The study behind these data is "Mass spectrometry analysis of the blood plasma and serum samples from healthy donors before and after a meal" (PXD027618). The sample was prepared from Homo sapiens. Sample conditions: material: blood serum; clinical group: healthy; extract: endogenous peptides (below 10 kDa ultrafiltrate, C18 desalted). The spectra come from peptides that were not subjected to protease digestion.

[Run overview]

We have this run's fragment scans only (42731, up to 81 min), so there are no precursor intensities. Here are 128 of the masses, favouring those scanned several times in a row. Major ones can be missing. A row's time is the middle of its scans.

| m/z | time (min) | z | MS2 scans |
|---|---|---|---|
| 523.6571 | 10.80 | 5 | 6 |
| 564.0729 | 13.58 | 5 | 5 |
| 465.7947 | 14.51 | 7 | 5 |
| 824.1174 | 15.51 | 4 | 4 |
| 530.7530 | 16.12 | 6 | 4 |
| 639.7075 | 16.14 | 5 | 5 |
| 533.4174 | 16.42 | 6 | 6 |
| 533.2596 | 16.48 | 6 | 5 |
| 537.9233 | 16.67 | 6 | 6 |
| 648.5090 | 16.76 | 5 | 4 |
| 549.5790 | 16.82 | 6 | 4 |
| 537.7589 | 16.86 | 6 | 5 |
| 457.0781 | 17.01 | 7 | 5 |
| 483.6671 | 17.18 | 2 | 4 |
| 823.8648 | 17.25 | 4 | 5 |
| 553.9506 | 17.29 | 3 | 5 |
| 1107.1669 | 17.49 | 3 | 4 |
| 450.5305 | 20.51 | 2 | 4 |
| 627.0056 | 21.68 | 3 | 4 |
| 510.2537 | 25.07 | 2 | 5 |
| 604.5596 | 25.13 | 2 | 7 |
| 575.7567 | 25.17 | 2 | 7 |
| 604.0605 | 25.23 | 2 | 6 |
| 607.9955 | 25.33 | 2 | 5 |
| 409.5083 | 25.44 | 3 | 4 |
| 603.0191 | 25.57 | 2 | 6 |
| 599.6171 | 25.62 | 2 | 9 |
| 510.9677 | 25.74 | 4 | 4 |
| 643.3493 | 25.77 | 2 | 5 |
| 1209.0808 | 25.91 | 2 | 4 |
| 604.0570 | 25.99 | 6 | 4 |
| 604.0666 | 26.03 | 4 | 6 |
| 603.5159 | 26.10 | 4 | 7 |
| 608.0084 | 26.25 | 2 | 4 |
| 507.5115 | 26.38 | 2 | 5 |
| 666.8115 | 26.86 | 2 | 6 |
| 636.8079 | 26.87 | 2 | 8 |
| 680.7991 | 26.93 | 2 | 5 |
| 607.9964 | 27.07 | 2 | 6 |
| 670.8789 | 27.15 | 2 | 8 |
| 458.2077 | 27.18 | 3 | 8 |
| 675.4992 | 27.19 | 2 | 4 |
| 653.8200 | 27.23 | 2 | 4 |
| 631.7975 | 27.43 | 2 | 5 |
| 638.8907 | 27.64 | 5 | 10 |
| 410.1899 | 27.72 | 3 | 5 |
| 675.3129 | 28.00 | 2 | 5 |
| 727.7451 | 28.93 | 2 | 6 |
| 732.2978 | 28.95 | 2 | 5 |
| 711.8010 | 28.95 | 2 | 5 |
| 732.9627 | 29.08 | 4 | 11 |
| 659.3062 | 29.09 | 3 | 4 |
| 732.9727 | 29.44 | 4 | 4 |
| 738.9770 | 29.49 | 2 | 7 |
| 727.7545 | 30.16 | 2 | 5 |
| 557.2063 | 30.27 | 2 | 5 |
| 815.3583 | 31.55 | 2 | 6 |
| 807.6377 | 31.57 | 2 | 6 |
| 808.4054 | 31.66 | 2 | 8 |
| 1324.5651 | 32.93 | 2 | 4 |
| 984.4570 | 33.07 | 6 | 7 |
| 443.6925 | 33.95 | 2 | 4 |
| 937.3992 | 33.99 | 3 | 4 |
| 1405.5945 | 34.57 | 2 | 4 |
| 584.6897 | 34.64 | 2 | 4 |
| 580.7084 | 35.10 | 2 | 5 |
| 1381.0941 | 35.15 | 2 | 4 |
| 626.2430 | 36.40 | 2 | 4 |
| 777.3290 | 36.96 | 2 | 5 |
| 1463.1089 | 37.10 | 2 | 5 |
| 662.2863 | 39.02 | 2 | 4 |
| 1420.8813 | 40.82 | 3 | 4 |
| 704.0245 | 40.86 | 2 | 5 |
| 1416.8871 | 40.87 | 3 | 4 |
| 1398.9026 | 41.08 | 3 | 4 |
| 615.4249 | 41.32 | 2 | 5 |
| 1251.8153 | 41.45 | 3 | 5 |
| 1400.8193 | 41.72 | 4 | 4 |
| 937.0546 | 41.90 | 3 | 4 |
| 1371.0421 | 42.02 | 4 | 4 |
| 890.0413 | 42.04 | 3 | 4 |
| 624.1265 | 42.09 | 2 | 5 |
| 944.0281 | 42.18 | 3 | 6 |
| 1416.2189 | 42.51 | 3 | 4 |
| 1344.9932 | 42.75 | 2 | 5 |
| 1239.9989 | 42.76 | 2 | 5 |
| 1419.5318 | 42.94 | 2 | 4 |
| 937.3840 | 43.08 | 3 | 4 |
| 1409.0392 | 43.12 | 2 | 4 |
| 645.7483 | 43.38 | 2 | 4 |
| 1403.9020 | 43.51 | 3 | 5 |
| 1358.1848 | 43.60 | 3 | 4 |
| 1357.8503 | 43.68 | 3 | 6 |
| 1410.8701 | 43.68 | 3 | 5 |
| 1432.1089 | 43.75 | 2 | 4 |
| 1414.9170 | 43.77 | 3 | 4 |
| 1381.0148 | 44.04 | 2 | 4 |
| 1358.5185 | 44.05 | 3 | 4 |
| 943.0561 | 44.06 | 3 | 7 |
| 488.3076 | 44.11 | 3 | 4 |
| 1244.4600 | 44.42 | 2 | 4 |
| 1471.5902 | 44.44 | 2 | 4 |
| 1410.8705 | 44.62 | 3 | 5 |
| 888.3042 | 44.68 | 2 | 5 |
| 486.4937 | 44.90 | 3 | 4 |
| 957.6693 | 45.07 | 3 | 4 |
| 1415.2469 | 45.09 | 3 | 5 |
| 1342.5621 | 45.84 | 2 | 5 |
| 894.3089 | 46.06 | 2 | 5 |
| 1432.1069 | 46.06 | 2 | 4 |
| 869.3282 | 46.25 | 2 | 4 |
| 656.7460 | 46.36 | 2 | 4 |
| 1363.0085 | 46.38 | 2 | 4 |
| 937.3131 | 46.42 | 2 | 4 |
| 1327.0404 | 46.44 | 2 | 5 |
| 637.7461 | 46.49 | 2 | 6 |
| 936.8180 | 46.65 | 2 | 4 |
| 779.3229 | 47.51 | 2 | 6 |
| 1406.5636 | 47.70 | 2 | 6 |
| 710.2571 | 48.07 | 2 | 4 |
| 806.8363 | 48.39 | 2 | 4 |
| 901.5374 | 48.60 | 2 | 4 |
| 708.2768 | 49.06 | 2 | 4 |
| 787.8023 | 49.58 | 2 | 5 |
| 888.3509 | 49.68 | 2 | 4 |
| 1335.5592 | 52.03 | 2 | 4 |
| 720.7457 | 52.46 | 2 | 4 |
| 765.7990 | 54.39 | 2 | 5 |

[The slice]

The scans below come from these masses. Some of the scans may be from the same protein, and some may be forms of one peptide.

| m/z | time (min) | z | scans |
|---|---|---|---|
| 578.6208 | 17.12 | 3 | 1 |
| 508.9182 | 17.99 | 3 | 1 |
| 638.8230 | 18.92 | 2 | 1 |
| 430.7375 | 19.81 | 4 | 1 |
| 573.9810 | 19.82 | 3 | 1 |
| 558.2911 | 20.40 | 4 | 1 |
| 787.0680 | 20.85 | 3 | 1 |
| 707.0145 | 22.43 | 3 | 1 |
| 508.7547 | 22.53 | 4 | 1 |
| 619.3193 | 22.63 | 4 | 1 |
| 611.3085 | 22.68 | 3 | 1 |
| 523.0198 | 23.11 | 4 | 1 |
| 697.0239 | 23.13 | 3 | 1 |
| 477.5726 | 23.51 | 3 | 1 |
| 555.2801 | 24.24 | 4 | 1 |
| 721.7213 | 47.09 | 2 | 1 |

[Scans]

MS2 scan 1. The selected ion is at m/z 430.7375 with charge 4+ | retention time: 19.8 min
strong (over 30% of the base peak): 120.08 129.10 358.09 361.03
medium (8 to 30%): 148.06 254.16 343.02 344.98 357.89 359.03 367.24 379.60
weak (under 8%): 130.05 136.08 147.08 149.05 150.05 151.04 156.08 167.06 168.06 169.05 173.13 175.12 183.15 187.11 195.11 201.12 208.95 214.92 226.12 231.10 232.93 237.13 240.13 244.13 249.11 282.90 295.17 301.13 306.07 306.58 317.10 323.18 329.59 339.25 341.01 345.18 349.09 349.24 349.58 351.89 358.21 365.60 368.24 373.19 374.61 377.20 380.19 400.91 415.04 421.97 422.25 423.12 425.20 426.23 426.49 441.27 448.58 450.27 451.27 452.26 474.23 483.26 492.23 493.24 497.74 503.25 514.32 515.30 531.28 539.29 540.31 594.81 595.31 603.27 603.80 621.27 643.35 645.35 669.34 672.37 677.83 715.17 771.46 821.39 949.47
Matched peaks: 148.06: y1 +E, 377.20: y3 +KT, 492.23: y4 +D, 621.27: y5 +E, 821.39: y7 +SL, 949.47: y8 +K, 539.29: y9^2+ +K, 603.80: y10^2+ +E, 254.16: b2 +RP, 367.24: b3 +L, 514.32: b4 +F, 643.35: b5 +E, 771.46: b6 +K, 450.27: b7^2+ +K, 672.37: b11^2+, 448.58: b11^3+, 130.05: y1-H2O, 231.10: y2-H2O, 474.23: y4-H2O, 603.27: y5-H2O, 594.81: y10-H2O^2+, 595.31: y10-NH3^2+, 237.13: b2-NH3, 349.24: b3-H2O, 175.12: b3-H2O^2+, 441.27: b7-H2O^2+, 339.25: a3, 426.23: parent-H2O^4+, 426.49: parent-NH3^4+, 358.21: internal-PLF, 120.08: imm F
Candidate: RPLFEKKSLEDKTE
Posterior probability: 99%
Also possible: nothing close

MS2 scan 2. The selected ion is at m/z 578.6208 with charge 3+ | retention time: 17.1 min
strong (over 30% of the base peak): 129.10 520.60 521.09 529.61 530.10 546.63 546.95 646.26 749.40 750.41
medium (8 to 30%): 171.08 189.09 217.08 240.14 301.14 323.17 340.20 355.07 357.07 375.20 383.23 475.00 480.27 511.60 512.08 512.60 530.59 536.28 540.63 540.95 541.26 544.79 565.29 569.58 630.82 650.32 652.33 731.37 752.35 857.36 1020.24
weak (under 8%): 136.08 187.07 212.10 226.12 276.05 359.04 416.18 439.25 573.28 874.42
Matched peaks: 652.33: y6, 749.40: y7 +P, 375.20: y7^2+, 439.25: y8^2+ +K, 544.79: y10^2+ +PN, 630.82: y12^2+ +GD, 217.08: b2 +SE, 646.26: b6, 857.36: b8 +PN, 731.37: y7-H2O, 536.28: y10-NH3^2+, 189.09: a2, 340.20: internal-PNK
Candidate: SEEKGDPNKPSGFRSV
Posterior probability: 90%
Also possible: nothing close

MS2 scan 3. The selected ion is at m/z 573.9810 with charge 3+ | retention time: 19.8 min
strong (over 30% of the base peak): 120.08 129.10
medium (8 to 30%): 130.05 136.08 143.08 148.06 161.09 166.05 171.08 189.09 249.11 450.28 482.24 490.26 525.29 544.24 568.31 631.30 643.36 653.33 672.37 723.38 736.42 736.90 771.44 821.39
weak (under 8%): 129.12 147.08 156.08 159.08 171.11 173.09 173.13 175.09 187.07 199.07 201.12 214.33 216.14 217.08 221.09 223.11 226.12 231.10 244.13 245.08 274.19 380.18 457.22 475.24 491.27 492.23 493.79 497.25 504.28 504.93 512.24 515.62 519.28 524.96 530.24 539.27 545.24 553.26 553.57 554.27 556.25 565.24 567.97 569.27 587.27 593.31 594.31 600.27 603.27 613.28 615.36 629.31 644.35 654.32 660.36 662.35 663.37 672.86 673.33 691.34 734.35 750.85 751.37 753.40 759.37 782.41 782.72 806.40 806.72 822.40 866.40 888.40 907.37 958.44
The same neutral mass as scan 1, at another charge and at about the same time. Shared peaks include scan 1's b5, b6, b7^2+, b11^2+, y1, y4 and y7.
Matched peaks: 148.06: y1 +E, 249.11: y2 +T, 492.23: y4 +DK, 734.35: y6 +LE, 821.39: y7 +S, 475.24: y8^2+ +K, 782.41: y13^2+, 643.36: b5, 771.44: b6 +K, 450.28: b7^2+ +K, 493.79: b8^2+ +S, 672.37: b11^2+ +LED, 736.42: b12^2+ +K, 130.05: y1-H2O, 231.10: y2-H2O, 603.27: y5-H2O, 663.37: b11-H2O^2+, 615.36: a5, 568.31: parent-NH3^3+, 120.08: imm F
Candidate: RPLFEKKSLEDKTE
Posterior probability: 99%
Also possible: nothing close

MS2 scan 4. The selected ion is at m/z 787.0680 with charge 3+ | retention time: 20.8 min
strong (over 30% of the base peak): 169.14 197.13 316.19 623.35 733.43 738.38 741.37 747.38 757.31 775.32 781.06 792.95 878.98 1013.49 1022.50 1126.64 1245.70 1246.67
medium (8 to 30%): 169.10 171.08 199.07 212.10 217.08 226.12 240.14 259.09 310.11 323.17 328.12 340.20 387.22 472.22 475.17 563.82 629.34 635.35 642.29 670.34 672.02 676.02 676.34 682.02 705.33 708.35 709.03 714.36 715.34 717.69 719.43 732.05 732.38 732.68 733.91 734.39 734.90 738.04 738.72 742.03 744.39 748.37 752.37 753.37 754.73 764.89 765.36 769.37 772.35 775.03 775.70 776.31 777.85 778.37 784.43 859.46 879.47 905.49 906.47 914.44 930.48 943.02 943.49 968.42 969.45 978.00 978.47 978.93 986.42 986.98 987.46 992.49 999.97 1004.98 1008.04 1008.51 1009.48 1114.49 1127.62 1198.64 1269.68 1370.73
Matched peaks: 316.19: y3 +PVT, 387.22: y4 +A, 1245.70: y12, 623.35: y12^2+, 792.95: y15^2+ +PNK, 878.98: y17^2+ +GD, 943.02: y18^2+ +K, 217.08: b2 +ES, 475.17: b4 +EE, 775.32: b7 +KGD, 986.42: b9 +PN, 1114.49: b10 +K, 986.98: b18^2+, 1022.50: b19^2+ +A, 784.43: y15-NH3^2+, 199.07: b2-H2O, 328.12: b3-H2O, 757.31: b7-H2O, 914.44: b17-NH3^2+, 978.00: b18-H2O^2+, 978.47: b18-NH3^2+, 1013.49: b19-H2O^2+, 781.06: parent-H2O^3+, 340.20: internal-PNK
Candidate: ESEEKGDPNKPSGFRSVKAPVT
Posterior probability: 90%
Also possible: nothing close

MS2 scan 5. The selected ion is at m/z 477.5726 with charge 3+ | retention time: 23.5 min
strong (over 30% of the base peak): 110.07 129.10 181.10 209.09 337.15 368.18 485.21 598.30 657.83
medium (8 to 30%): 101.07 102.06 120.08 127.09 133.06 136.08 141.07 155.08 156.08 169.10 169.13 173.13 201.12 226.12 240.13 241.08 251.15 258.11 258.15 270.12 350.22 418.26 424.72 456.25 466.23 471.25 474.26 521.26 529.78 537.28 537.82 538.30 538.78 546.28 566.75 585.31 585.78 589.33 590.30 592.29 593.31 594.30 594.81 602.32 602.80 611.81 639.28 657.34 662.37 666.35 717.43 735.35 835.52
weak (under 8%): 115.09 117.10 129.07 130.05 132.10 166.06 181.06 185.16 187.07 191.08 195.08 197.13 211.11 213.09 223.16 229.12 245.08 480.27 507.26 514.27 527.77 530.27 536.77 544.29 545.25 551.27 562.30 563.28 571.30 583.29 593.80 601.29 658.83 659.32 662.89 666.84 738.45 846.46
Matched peaks: 133.06: y1 +N, 270.12: y2 +H, 485.21: y5 +GSA, 598.30: y6 +I, 735.35: y7 +H, 368.18: y7^2+, 424.72: y8^2+ +L, 474.26: y9^2+ +V, 538.78: y10^2+ +E, 602.80: y11^2+ +Q, 529.78: y10-H2O^2+, 530.27: y10-NH3^2+, 593.80: y11-H2O^2+, 594.30: y11-NH3^2+, 209.09: b2-H2O, 337.15: b3-H2O, 536.77: b10-H2O^2+, 102.06: a1, 350.22: internal-VLH, 101.07: imm Q, 110.07: imm H, 537.28: b10-H2O^2+ iso1
Candidate: EPQEVLHIGSAHN
Posterior probability: 99%
Also possible: nothing close

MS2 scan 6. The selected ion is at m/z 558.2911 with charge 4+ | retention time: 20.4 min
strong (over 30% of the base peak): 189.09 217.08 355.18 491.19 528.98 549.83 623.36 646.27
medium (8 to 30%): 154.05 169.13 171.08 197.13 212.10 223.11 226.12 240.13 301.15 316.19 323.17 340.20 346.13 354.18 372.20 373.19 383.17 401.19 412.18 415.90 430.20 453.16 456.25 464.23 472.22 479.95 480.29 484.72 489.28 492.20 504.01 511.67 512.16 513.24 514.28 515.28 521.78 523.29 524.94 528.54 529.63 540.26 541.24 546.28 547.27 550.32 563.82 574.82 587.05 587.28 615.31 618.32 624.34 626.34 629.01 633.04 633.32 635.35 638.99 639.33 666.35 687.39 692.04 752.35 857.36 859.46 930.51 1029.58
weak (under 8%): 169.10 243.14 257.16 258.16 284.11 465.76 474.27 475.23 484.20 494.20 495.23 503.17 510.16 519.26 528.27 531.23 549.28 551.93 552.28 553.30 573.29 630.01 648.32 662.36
Compared with scan 4, this peptide measures about 129.05 Da lighter. Shared peaks include that scan's y3 and y12^2+. Moved by the same mass: that scan's b4 to 346.13 (b3 here), b7 to 646.27 (b6 here), b9 to 857.36 (b8 here).
Matched peaks: 316.19: y3 +PVT, 258.16: y5^2+ +KA, 574.82: y11^2+, 623.36: y12^2+ +P, 415.90: y12^3+, 687.39: y13^2+ +K, 528.98: y15^3+ +PN, 629.01: y18^3+ +KGD, 217.08: b2 +SE, 346.13: b3 +E, 531.23: b5 +KG, 646.27: b6 +D, 857.36: b8 +PN, 615.31: b17^3+, 638.99: b18^3+ +A, 484.72: b9-NH3^2+, 189.09: a2, 301.15: internal-KGD, 340.20: internal-PNK
Candidate: SEEKGDPNKPSGFRSVKAPVT
Posterior probability: 99%
Also possible: nothing close

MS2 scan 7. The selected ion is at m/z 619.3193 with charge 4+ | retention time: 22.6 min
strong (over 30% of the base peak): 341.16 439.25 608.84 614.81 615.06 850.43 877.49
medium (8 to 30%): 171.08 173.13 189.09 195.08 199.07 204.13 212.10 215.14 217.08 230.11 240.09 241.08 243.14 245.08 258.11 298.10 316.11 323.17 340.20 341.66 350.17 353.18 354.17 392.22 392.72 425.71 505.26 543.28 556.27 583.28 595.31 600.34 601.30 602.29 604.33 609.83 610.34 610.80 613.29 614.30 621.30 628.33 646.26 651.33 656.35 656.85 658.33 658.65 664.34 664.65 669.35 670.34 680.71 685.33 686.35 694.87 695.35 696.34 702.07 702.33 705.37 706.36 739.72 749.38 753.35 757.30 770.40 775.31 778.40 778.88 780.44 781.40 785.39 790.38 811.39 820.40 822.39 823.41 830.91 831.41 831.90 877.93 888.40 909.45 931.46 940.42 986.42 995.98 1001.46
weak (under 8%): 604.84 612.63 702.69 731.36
Matched peaks: 780.44: y7, 877.49: y8 +P, 439.25: y8^2+, 608.84: y11^2+ +PNK, 694.87: y13^2+ +GD, 931.46: y17^2+, 995.98: y18^2+ +E, 664.34: y18^3+, 739.72: y20^3+ +IL, 258.11: b2 +QE, 686.35: y13-NH3^2+, 240.09: b2-H2O, 241.08: b2-NH3, 353.18: b3-H2O, 354.17: b3-NH3, 595.31: b5-H2O, 811.39: b7-H2O, 940.42: b8-H2O, 790.38: b14-H2O^2+, 230.11: a2, 614.81: parent-H2O^4+, 615.06: parent-NH3^4+, 340.20: internal-PNK
Candidate: QEILESEEKGDPNKPSGFRSVK
Posterior probability: 90%
Also possible: nothing close

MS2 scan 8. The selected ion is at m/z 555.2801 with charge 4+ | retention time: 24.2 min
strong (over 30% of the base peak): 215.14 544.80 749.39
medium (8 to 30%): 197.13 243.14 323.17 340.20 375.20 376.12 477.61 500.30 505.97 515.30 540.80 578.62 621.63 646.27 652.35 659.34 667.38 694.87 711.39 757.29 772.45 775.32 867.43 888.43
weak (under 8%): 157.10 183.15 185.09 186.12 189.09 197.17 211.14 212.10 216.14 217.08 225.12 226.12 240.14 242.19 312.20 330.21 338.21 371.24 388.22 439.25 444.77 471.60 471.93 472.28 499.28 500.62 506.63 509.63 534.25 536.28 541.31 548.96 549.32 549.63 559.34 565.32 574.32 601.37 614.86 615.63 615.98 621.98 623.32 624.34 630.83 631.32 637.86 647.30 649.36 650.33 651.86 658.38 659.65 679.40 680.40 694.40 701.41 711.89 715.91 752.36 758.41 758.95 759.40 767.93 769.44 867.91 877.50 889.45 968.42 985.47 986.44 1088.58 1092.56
Relative to scan 2, the neutral mass is about 484.25 Da heavier. Shared peaks include scan 2's y7, y7^2+, y8^2+, y10^2+ and y12^2+.
Matched peaks: 565.32: y5, 652.35: y6 +S, 749.39: y7 +P, 375.20: y7^2+, 877.50: y8 +K, 439.25: y8^2+, 1088.58: y10 +PN, 544.80: y10^2+, 630.83: y12^2+ +GD, 694.87: y13^2+ +K, 759.40: y14^2+ +E, 867.43: y16^2+ +SE, 578.62: y16^3+, 621.63: y17^3+ +E, 659.34: y18^3+ +L, 243.14: b2 +EI, 536.28: y10-NH3^2+, 225.12: b2-H2O, 338.21: b3-H2O, 215.14: a2, 340.20: internal-PNK
Candidate: EILESEEKGDPNKPSGFRSV
Posterior probability: 99%
Also possible: nothing close

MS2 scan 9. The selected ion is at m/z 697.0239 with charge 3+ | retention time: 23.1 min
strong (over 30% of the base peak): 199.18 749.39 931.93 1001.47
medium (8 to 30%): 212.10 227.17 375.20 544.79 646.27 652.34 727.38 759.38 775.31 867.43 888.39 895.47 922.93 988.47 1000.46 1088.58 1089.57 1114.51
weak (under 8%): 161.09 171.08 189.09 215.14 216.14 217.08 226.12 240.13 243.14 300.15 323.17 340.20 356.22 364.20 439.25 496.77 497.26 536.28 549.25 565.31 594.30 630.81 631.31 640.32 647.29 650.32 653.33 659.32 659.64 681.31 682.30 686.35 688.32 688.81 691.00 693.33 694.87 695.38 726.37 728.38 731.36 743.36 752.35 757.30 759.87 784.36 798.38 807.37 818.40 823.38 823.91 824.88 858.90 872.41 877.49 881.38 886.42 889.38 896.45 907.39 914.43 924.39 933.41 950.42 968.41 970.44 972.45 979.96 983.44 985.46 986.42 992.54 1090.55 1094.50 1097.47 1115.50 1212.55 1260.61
Compared with scan 8, this peptide measures about 129.04 Da lighter. The peaks in common include scan 8's y7^2+, y8, y8^2+, y10, y10^2+, y13^2+, y16^2+ and y18^3+.
Matched peaks: 565.31: y5, 652.34: y6 +S, 749.39: y7 +P, 375.20: y7^2+, 877.49: y8 +K, 439.25: y8^2+, 1088.58: y10 +PN, 544.79: y10^2+, 694.87: y13^2+ +KGD, 759.38: y14^2+ +E, 823.91: y15^2+ +E, 867.43: y16^2+ +S, 931.93: y17^2+ +E, 988.47: y18^2+ +L, 659.32: y18^3+, 227.17: b2 +IL, 356.22: b3 +E, 1001.47: b9, 1212.55: b11 +PN, 536.28: y10-NH3^2+, 686.35: y13-NH3^2+, 858.90: y16-NH3^2+, 922.93: y17-H2O^2+, 979.96: y18-NH3^2+, 199.18: a2, 212.10: internal-PN, 340.20: internal-PNK
Candidate: ILESEEKGDPNKPSGFRSV
Posterior probability: 99%
Also possible: nothing close

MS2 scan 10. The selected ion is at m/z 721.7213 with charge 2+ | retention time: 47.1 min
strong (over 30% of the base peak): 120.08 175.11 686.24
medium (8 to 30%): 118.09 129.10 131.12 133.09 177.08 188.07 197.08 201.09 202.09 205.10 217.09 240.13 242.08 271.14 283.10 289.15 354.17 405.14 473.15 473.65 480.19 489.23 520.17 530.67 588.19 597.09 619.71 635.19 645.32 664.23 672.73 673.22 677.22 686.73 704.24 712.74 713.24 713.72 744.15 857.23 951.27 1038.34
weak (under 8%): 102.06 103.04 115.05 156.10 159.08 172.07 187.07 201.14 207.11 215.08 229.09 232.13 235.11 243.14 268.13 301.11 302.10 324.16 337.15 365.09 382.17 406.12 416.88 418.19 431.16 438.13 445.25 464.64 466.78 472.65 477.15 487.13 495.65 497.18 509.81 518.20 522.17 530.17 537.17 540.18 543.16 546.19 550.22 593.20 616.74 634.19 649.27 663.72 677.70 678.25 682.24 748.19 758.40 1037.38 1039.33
Matched peaks: none
Candidate: unassigned

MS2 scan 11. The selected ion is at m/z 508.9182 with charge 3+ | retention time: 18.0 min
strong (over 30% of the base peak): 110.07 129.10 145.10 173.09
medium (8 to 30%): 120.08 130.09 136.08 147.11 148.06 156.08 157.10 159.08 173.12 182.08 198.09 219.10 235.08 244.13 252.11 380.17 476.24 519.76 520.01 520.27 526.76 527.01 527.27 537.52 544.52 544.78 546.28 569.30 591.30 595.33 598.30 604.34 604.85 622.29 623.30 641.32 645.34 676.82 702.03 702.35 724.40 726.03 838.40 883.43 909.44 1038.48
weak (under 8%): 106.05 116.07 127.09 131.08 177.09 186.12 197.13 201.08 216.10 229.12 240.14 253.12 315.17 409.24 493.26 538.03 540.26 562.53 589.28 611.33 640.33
Matched peaks: 156.08: y1 +H, 838.40: y7, 909.44: y8 +A, 1038.48: y9 +E, 519.76: y9^2+, 641.32: y12^2+ +SGV, 676.82: y13^2+ +A, 173.09: b2 +TA, 244.13: b3 +A, 589.28: y11-NH3^2+, 145.10: a2, 198.09: internal-ASG-H2O, 216.10: internal-ASG, 110.07: imm H
Candidate: TAASGVEANSRPLDH
Posterior probability: 90%
Also possible: nothing close

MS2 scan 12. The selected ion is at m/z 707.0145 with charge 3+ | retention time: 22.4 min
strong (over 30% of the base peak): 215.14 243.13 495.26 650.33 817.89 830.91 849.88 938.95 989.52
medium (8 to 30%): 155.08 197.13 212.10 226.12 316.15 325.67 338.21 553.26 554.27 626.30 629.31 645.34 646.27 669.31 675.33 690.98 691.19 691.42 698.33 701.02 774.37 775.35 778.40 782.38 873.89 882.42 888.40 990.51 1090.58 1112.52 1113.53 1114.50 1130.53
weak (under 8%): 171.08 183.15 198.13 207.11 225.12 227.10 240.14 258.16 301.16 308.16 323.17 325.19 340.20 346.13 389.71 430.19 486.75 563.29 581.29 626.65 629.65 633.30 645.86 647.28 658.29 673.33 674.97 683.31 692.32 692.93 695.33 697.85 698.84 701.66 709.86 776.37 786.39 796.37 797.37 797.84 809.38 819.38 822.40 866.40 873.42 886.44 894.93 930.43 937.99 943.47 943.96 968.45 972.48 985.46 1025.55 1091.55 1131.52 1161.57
Against scan 8, this peptide measures about 99.07 Da lighter. Recurring here: scan 8's b2. Moved by the same mass, divided by the ion's charge: that scan's y7 to 650.33 (y6 here), y7^2+ to 325.67 (y6^2+ here), y8^2+ to 389.71 (y7^2+ here), y10 to 989.52 (y9 here), y10^2+ to 495.26 (y9^2+ here).
Matched peaks: 553.26: y5, 650.33: y6 +P, 325.67: y6^2+, 389.71: y7^2+ +K, 989.52: y9 +PN, 495.26: y9^2+, 1161.57: y11 +GD, 581.29: y11^2+, 645.34: y12^2+ +K, 709.86: y13^2+ +E, 774.37: y14^2+ +E, 817.89: y15^2+ +S, 882.42: y16^2+ +E, 938.95: y17^2+ +L, 626.30: y17^3+, 243.13: b2 +EI, 1130.53: b10, 633.30: y6-NH3, 972.48: y9-NH3, 486.75: y9-NH3^2+, 809.38: y15-NH3^2+, 873.42: y16-H2O^2+, 873.89: y16-NH3^2+, 930.43: y17-NH3^2+, 225.12: b2-H2O, 338.21: b3-H2O, 1112.52: b10-H2O, 215.14: a2, 701.02: parent-H2O^3+, 212.10: internal-PN, 340.20: internal-PNK, 346.13: internal-ESE, 430.19: internal-EKGD
Candidate: EILESEEKGDPNKPSGFRS
Posterior probability: 99%
Also possible: nothing close

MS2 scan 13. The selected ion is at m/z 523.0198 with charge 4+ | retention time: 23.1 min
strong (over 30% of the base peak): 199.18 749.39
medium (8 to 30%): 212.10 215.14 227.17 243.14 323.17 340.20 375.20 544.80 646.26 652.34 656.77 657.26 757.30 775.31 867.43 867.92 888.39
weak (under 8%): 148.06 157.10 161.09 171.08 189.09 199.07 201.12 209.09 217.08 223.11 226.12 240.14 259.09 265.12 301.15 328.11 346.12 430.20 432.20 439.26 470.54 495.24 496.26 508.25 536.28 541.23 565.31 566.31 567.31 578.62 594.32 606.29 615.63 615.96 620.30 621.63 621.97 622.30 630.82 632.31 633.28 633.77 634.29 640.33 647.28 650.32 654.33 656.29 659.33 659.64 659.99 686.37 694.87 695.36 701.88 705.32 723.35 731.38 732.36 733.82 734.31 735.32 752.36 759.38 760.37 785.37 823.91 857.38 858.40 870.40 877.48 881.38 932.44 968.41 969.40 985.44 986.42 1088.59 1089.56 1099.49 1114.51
Same neutral mass as scan 9, at another charge and at about the same time. Recurring here: scan 9's y8, y10, y10^2+, y13^2+, y14^2+, y15^2+, y16^2+ and y18^3+.
Matched peaks: 565.31: y5, 652.34: y6 +S, 749.39: y7 +P, 375.20: y7^2+, 877.48: y8 +K, 496.26: y9^2+ +N, 1088.59: y10 +P, 544.80: y10^2+, 630.82: y12^2+ +GD, 694.87: y13^2+ +K, 759.38: y14^2+ +E, 823.91: y15^2+ +E, 867.43: y16^2+ +S, 578.62: y16^3+, 621.63: y17^3+ +E, 659.33: y18^3+ +L, 227.17: b2 +IL, 731.38: y7-H2O, 732.36: y7-NH3, 536.28: y10-NH3^2+, 622.30: y12-NH3^2+, 199.18: a2, 189.09: internal-ES-CO, 199.07: internal-ES-H2O, 212.10: internal-PN, 215.14: internal-LE-CO, 217.08: internal-ES, 243.14: internal-LE, 259.09: internal-EE, 301.15: internal-KGD, 340.20: internal-PNK, 346.12: internal-ESE, 632.31: internal-PSGFRS
Candidate: ILESEEKGDPNKPSGFRSV
Posterior probability: 99%
Also possible: nothing close

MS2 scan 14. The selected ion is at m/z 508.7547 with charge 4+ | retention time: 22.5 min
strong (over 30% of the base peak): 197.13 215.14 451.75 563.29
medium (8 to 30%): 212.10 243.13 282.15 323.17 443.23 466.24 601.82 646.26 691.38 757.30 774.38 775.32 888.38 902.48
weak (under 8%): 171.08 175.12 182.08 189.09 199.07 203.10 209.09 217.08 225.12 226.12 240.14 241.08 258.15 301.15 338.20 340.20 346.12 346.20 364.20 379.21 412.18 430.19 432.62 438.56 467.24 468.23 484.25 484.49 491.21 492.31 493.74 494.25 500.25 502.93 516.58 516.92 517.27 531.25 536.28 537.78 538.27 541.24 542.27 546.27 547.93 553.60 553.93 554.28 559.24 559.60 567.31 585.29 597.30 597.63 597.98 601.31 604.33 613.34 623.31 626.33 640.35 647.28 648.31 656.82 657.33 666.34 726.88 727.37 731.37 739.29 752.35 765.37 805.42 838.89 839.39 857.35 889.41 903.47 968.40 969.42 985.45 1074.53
Relative to scan 12, this peptide measures about 87.03 Da lighter. Recurring here: that scan's b2. Moved by the same mass, divided by the ion's charge: that scan's y5 to 466.24 (y4 here), y6 to 563.29 (y5 here), y6^2+ to 282.15 (y5^2+ here), y7^2+ to 346.20 (y6^2+ here), y9 to 902.48 (y8 here).
Matched peaks: 175.12: y1 +R, 379.21: y3 +GF, 466.24: y4 +S, 563.29: y5 +P, 282.15: y5^2+, 691.38: y6 +K, 346.20: y6^2+, 902.48: y8 +PN, 451.75: y8^2+, 1074.53: y10 +GD, 537.78: y10^2+, 601.82: y11^2+ +K, 666.34: y12^2+ +E, 774.38: y14^2+ +SE, 838.89: y15^2+ +E, 559.60: y15^3+, 597.30: y16^3+ +L, 243.13: b2 +EI, 546.27: y5-NH3, 443.23: y8-NH3^2+, 500.25: y9-H2O^2+, 657.33: y12-H2O^2+, 765.37: y14-H2O^2+, 225.12: b2-H2O, 338.20: b3-H2O, 554.28: b5-H2O, 215.14: a2, 212.10: internal-PN, 240.14: internal-EK-H2O, 258.15: internal-EK, 301.15: internal-KGD, 340.20: internal-PNK, 839.39: y15^2+ iso1
Candidate: EILESEEKGDPNKPSGFR
Posterior probability: 99%
Also possible: nothing close

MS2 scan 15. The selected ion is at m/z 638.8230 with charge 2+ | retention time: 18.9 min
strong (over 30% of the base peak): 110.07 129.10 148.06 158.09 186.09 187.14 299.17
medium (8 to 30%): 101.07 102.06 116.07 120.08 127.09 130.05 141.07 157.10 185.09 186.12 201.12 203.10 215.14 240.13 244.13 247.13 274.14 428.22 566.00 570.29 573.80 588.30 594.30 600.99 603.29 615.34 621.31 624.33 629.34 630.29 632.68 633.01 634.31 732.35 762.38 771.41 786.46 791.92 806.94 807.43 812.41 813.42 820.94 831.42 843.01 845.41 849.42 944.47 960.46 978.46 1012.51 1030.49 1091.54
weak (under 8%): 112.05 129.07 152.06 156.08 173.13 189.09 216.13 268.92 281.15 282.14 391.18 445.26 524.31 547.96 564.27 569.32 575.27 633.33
Matched peaks: 148.06: y1 +E, 247.13: y2 +V, 391.18: y4 +SG, 634.31: y7 +TAA, 849.42: y9 +SK, 978.46: y10 +E, 1091.54: y11 +L, 186.09: b2 +NA, 299.17: b3 +L, 428.22: b4 +E, 130.05: y1-H2O, 831.42: y9-H2O, 960.46: y10-H2O, 1012.51: b11-H2O, 158.09: a2, 244.13: internal-TAA, 102.06: imm E
Candidate: NALESKTAASGVE
Posterior probability: 99%
Also possible: nothing close

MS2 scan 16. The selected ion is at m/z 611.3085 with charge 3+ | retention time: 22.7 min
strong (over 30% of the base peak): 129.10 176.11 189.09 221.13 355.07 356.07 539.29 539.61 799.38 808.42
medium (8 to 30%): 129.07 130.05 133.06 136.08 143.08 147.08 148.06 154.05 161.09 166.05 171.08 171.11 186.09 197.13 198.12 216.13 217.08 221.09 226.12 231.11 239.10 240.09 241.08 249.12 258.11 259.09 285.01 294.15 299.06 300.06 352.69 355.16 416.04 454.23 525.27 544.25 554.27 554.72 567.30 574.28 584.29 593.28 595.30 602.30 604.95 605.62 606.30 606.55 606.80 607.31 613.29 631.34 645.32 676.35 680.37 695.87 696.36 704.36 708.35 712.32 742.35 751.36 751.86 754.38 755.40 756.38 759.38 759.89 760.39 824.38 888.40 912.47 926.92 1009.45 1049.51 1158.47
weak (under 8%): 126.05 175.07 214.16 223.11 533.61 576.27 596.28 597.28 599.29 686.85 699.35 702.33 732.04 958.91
Matched peaks: 584.29: y5, 742.35: y7 +SA, 799.38: y8 +G, 912.47: y9 +I, 1049.51: y10 +H, 525.27: y10^2+, 631.34: y12^2+ +VL, 695.87: y13^2+ +E, 759.89: y14^2+ +Q, 808.42: y15^2+ +P, 539.29: y15^3+, 217.08: b2 +SE, 686.85: y13-H2O^2+, 189.09: a2, 605.62: parent-NH3^3+, 760.39: y14^2+ iso1
Candidate: SEPQEVLHIGSAHNRSA
Posterior probability: 99%
Also possible: nothing close

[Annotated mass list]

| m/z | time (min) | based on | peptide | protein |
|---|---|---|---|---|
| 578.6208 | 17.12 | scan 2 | SEEKGDPNKPSGFRSV | PDLIM1 |
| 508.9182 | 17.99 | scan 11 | TAASGVEANSRPLDH | PDLIM1 |
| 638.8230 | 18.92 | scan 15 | NALESKTAASGVE | PDLIM1 |
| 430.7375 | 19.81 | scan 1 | RPLFEKKSLEDKTE | F2 |
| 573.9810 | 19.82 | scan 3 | RPLFEKKSLEDKTE | F2 |
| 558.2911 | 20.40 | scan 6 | SEEKGDPNKPSGFRSVKAPVT | PDLIM1 |
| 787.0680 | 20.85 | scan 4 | ESEEKGDPNKPSGFRSVKAPVT | PDLIM1 |
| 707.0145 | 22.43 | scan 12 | EILESEEKGDPNKPSGFRS | PDLIM1 |
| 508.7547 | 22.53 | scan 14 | EILESEEKGDPNKPSGFR | PDLIM1 |
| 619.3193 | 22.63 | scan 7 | QEILESEEKGDPNKPSGFRSVK | PDLIM1 |
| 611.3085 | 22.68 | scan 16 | SEPQEVLHIGSAHNRSA | PDLIM1 |
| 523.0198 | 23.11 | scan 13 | ILESEEKGDPNKPSGFRSV | PDLIM1 |
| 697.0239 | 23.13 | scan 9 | ILESEEKGDPNKPSGFRSV | PDLIM1 |
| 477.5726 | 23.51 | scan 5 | EPQEVLHIGSAHN | PDLIM1 |
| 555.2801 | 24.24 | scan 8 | EILESEEKGDPNKPSGFRSV | PDLIM1 |
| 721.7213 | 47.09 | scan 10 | unknown | - |

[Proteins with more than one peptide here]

- Scans 2, 4, 5, 6, 7, 8, 9, 11, 12, 13, 14, 15 and 16: 12 peptides of PDZ and LIM domain protein 1 (PDLIM1, O00151). These scans cover residues 108-124, 161-181 and 220-245 of its 329 residues.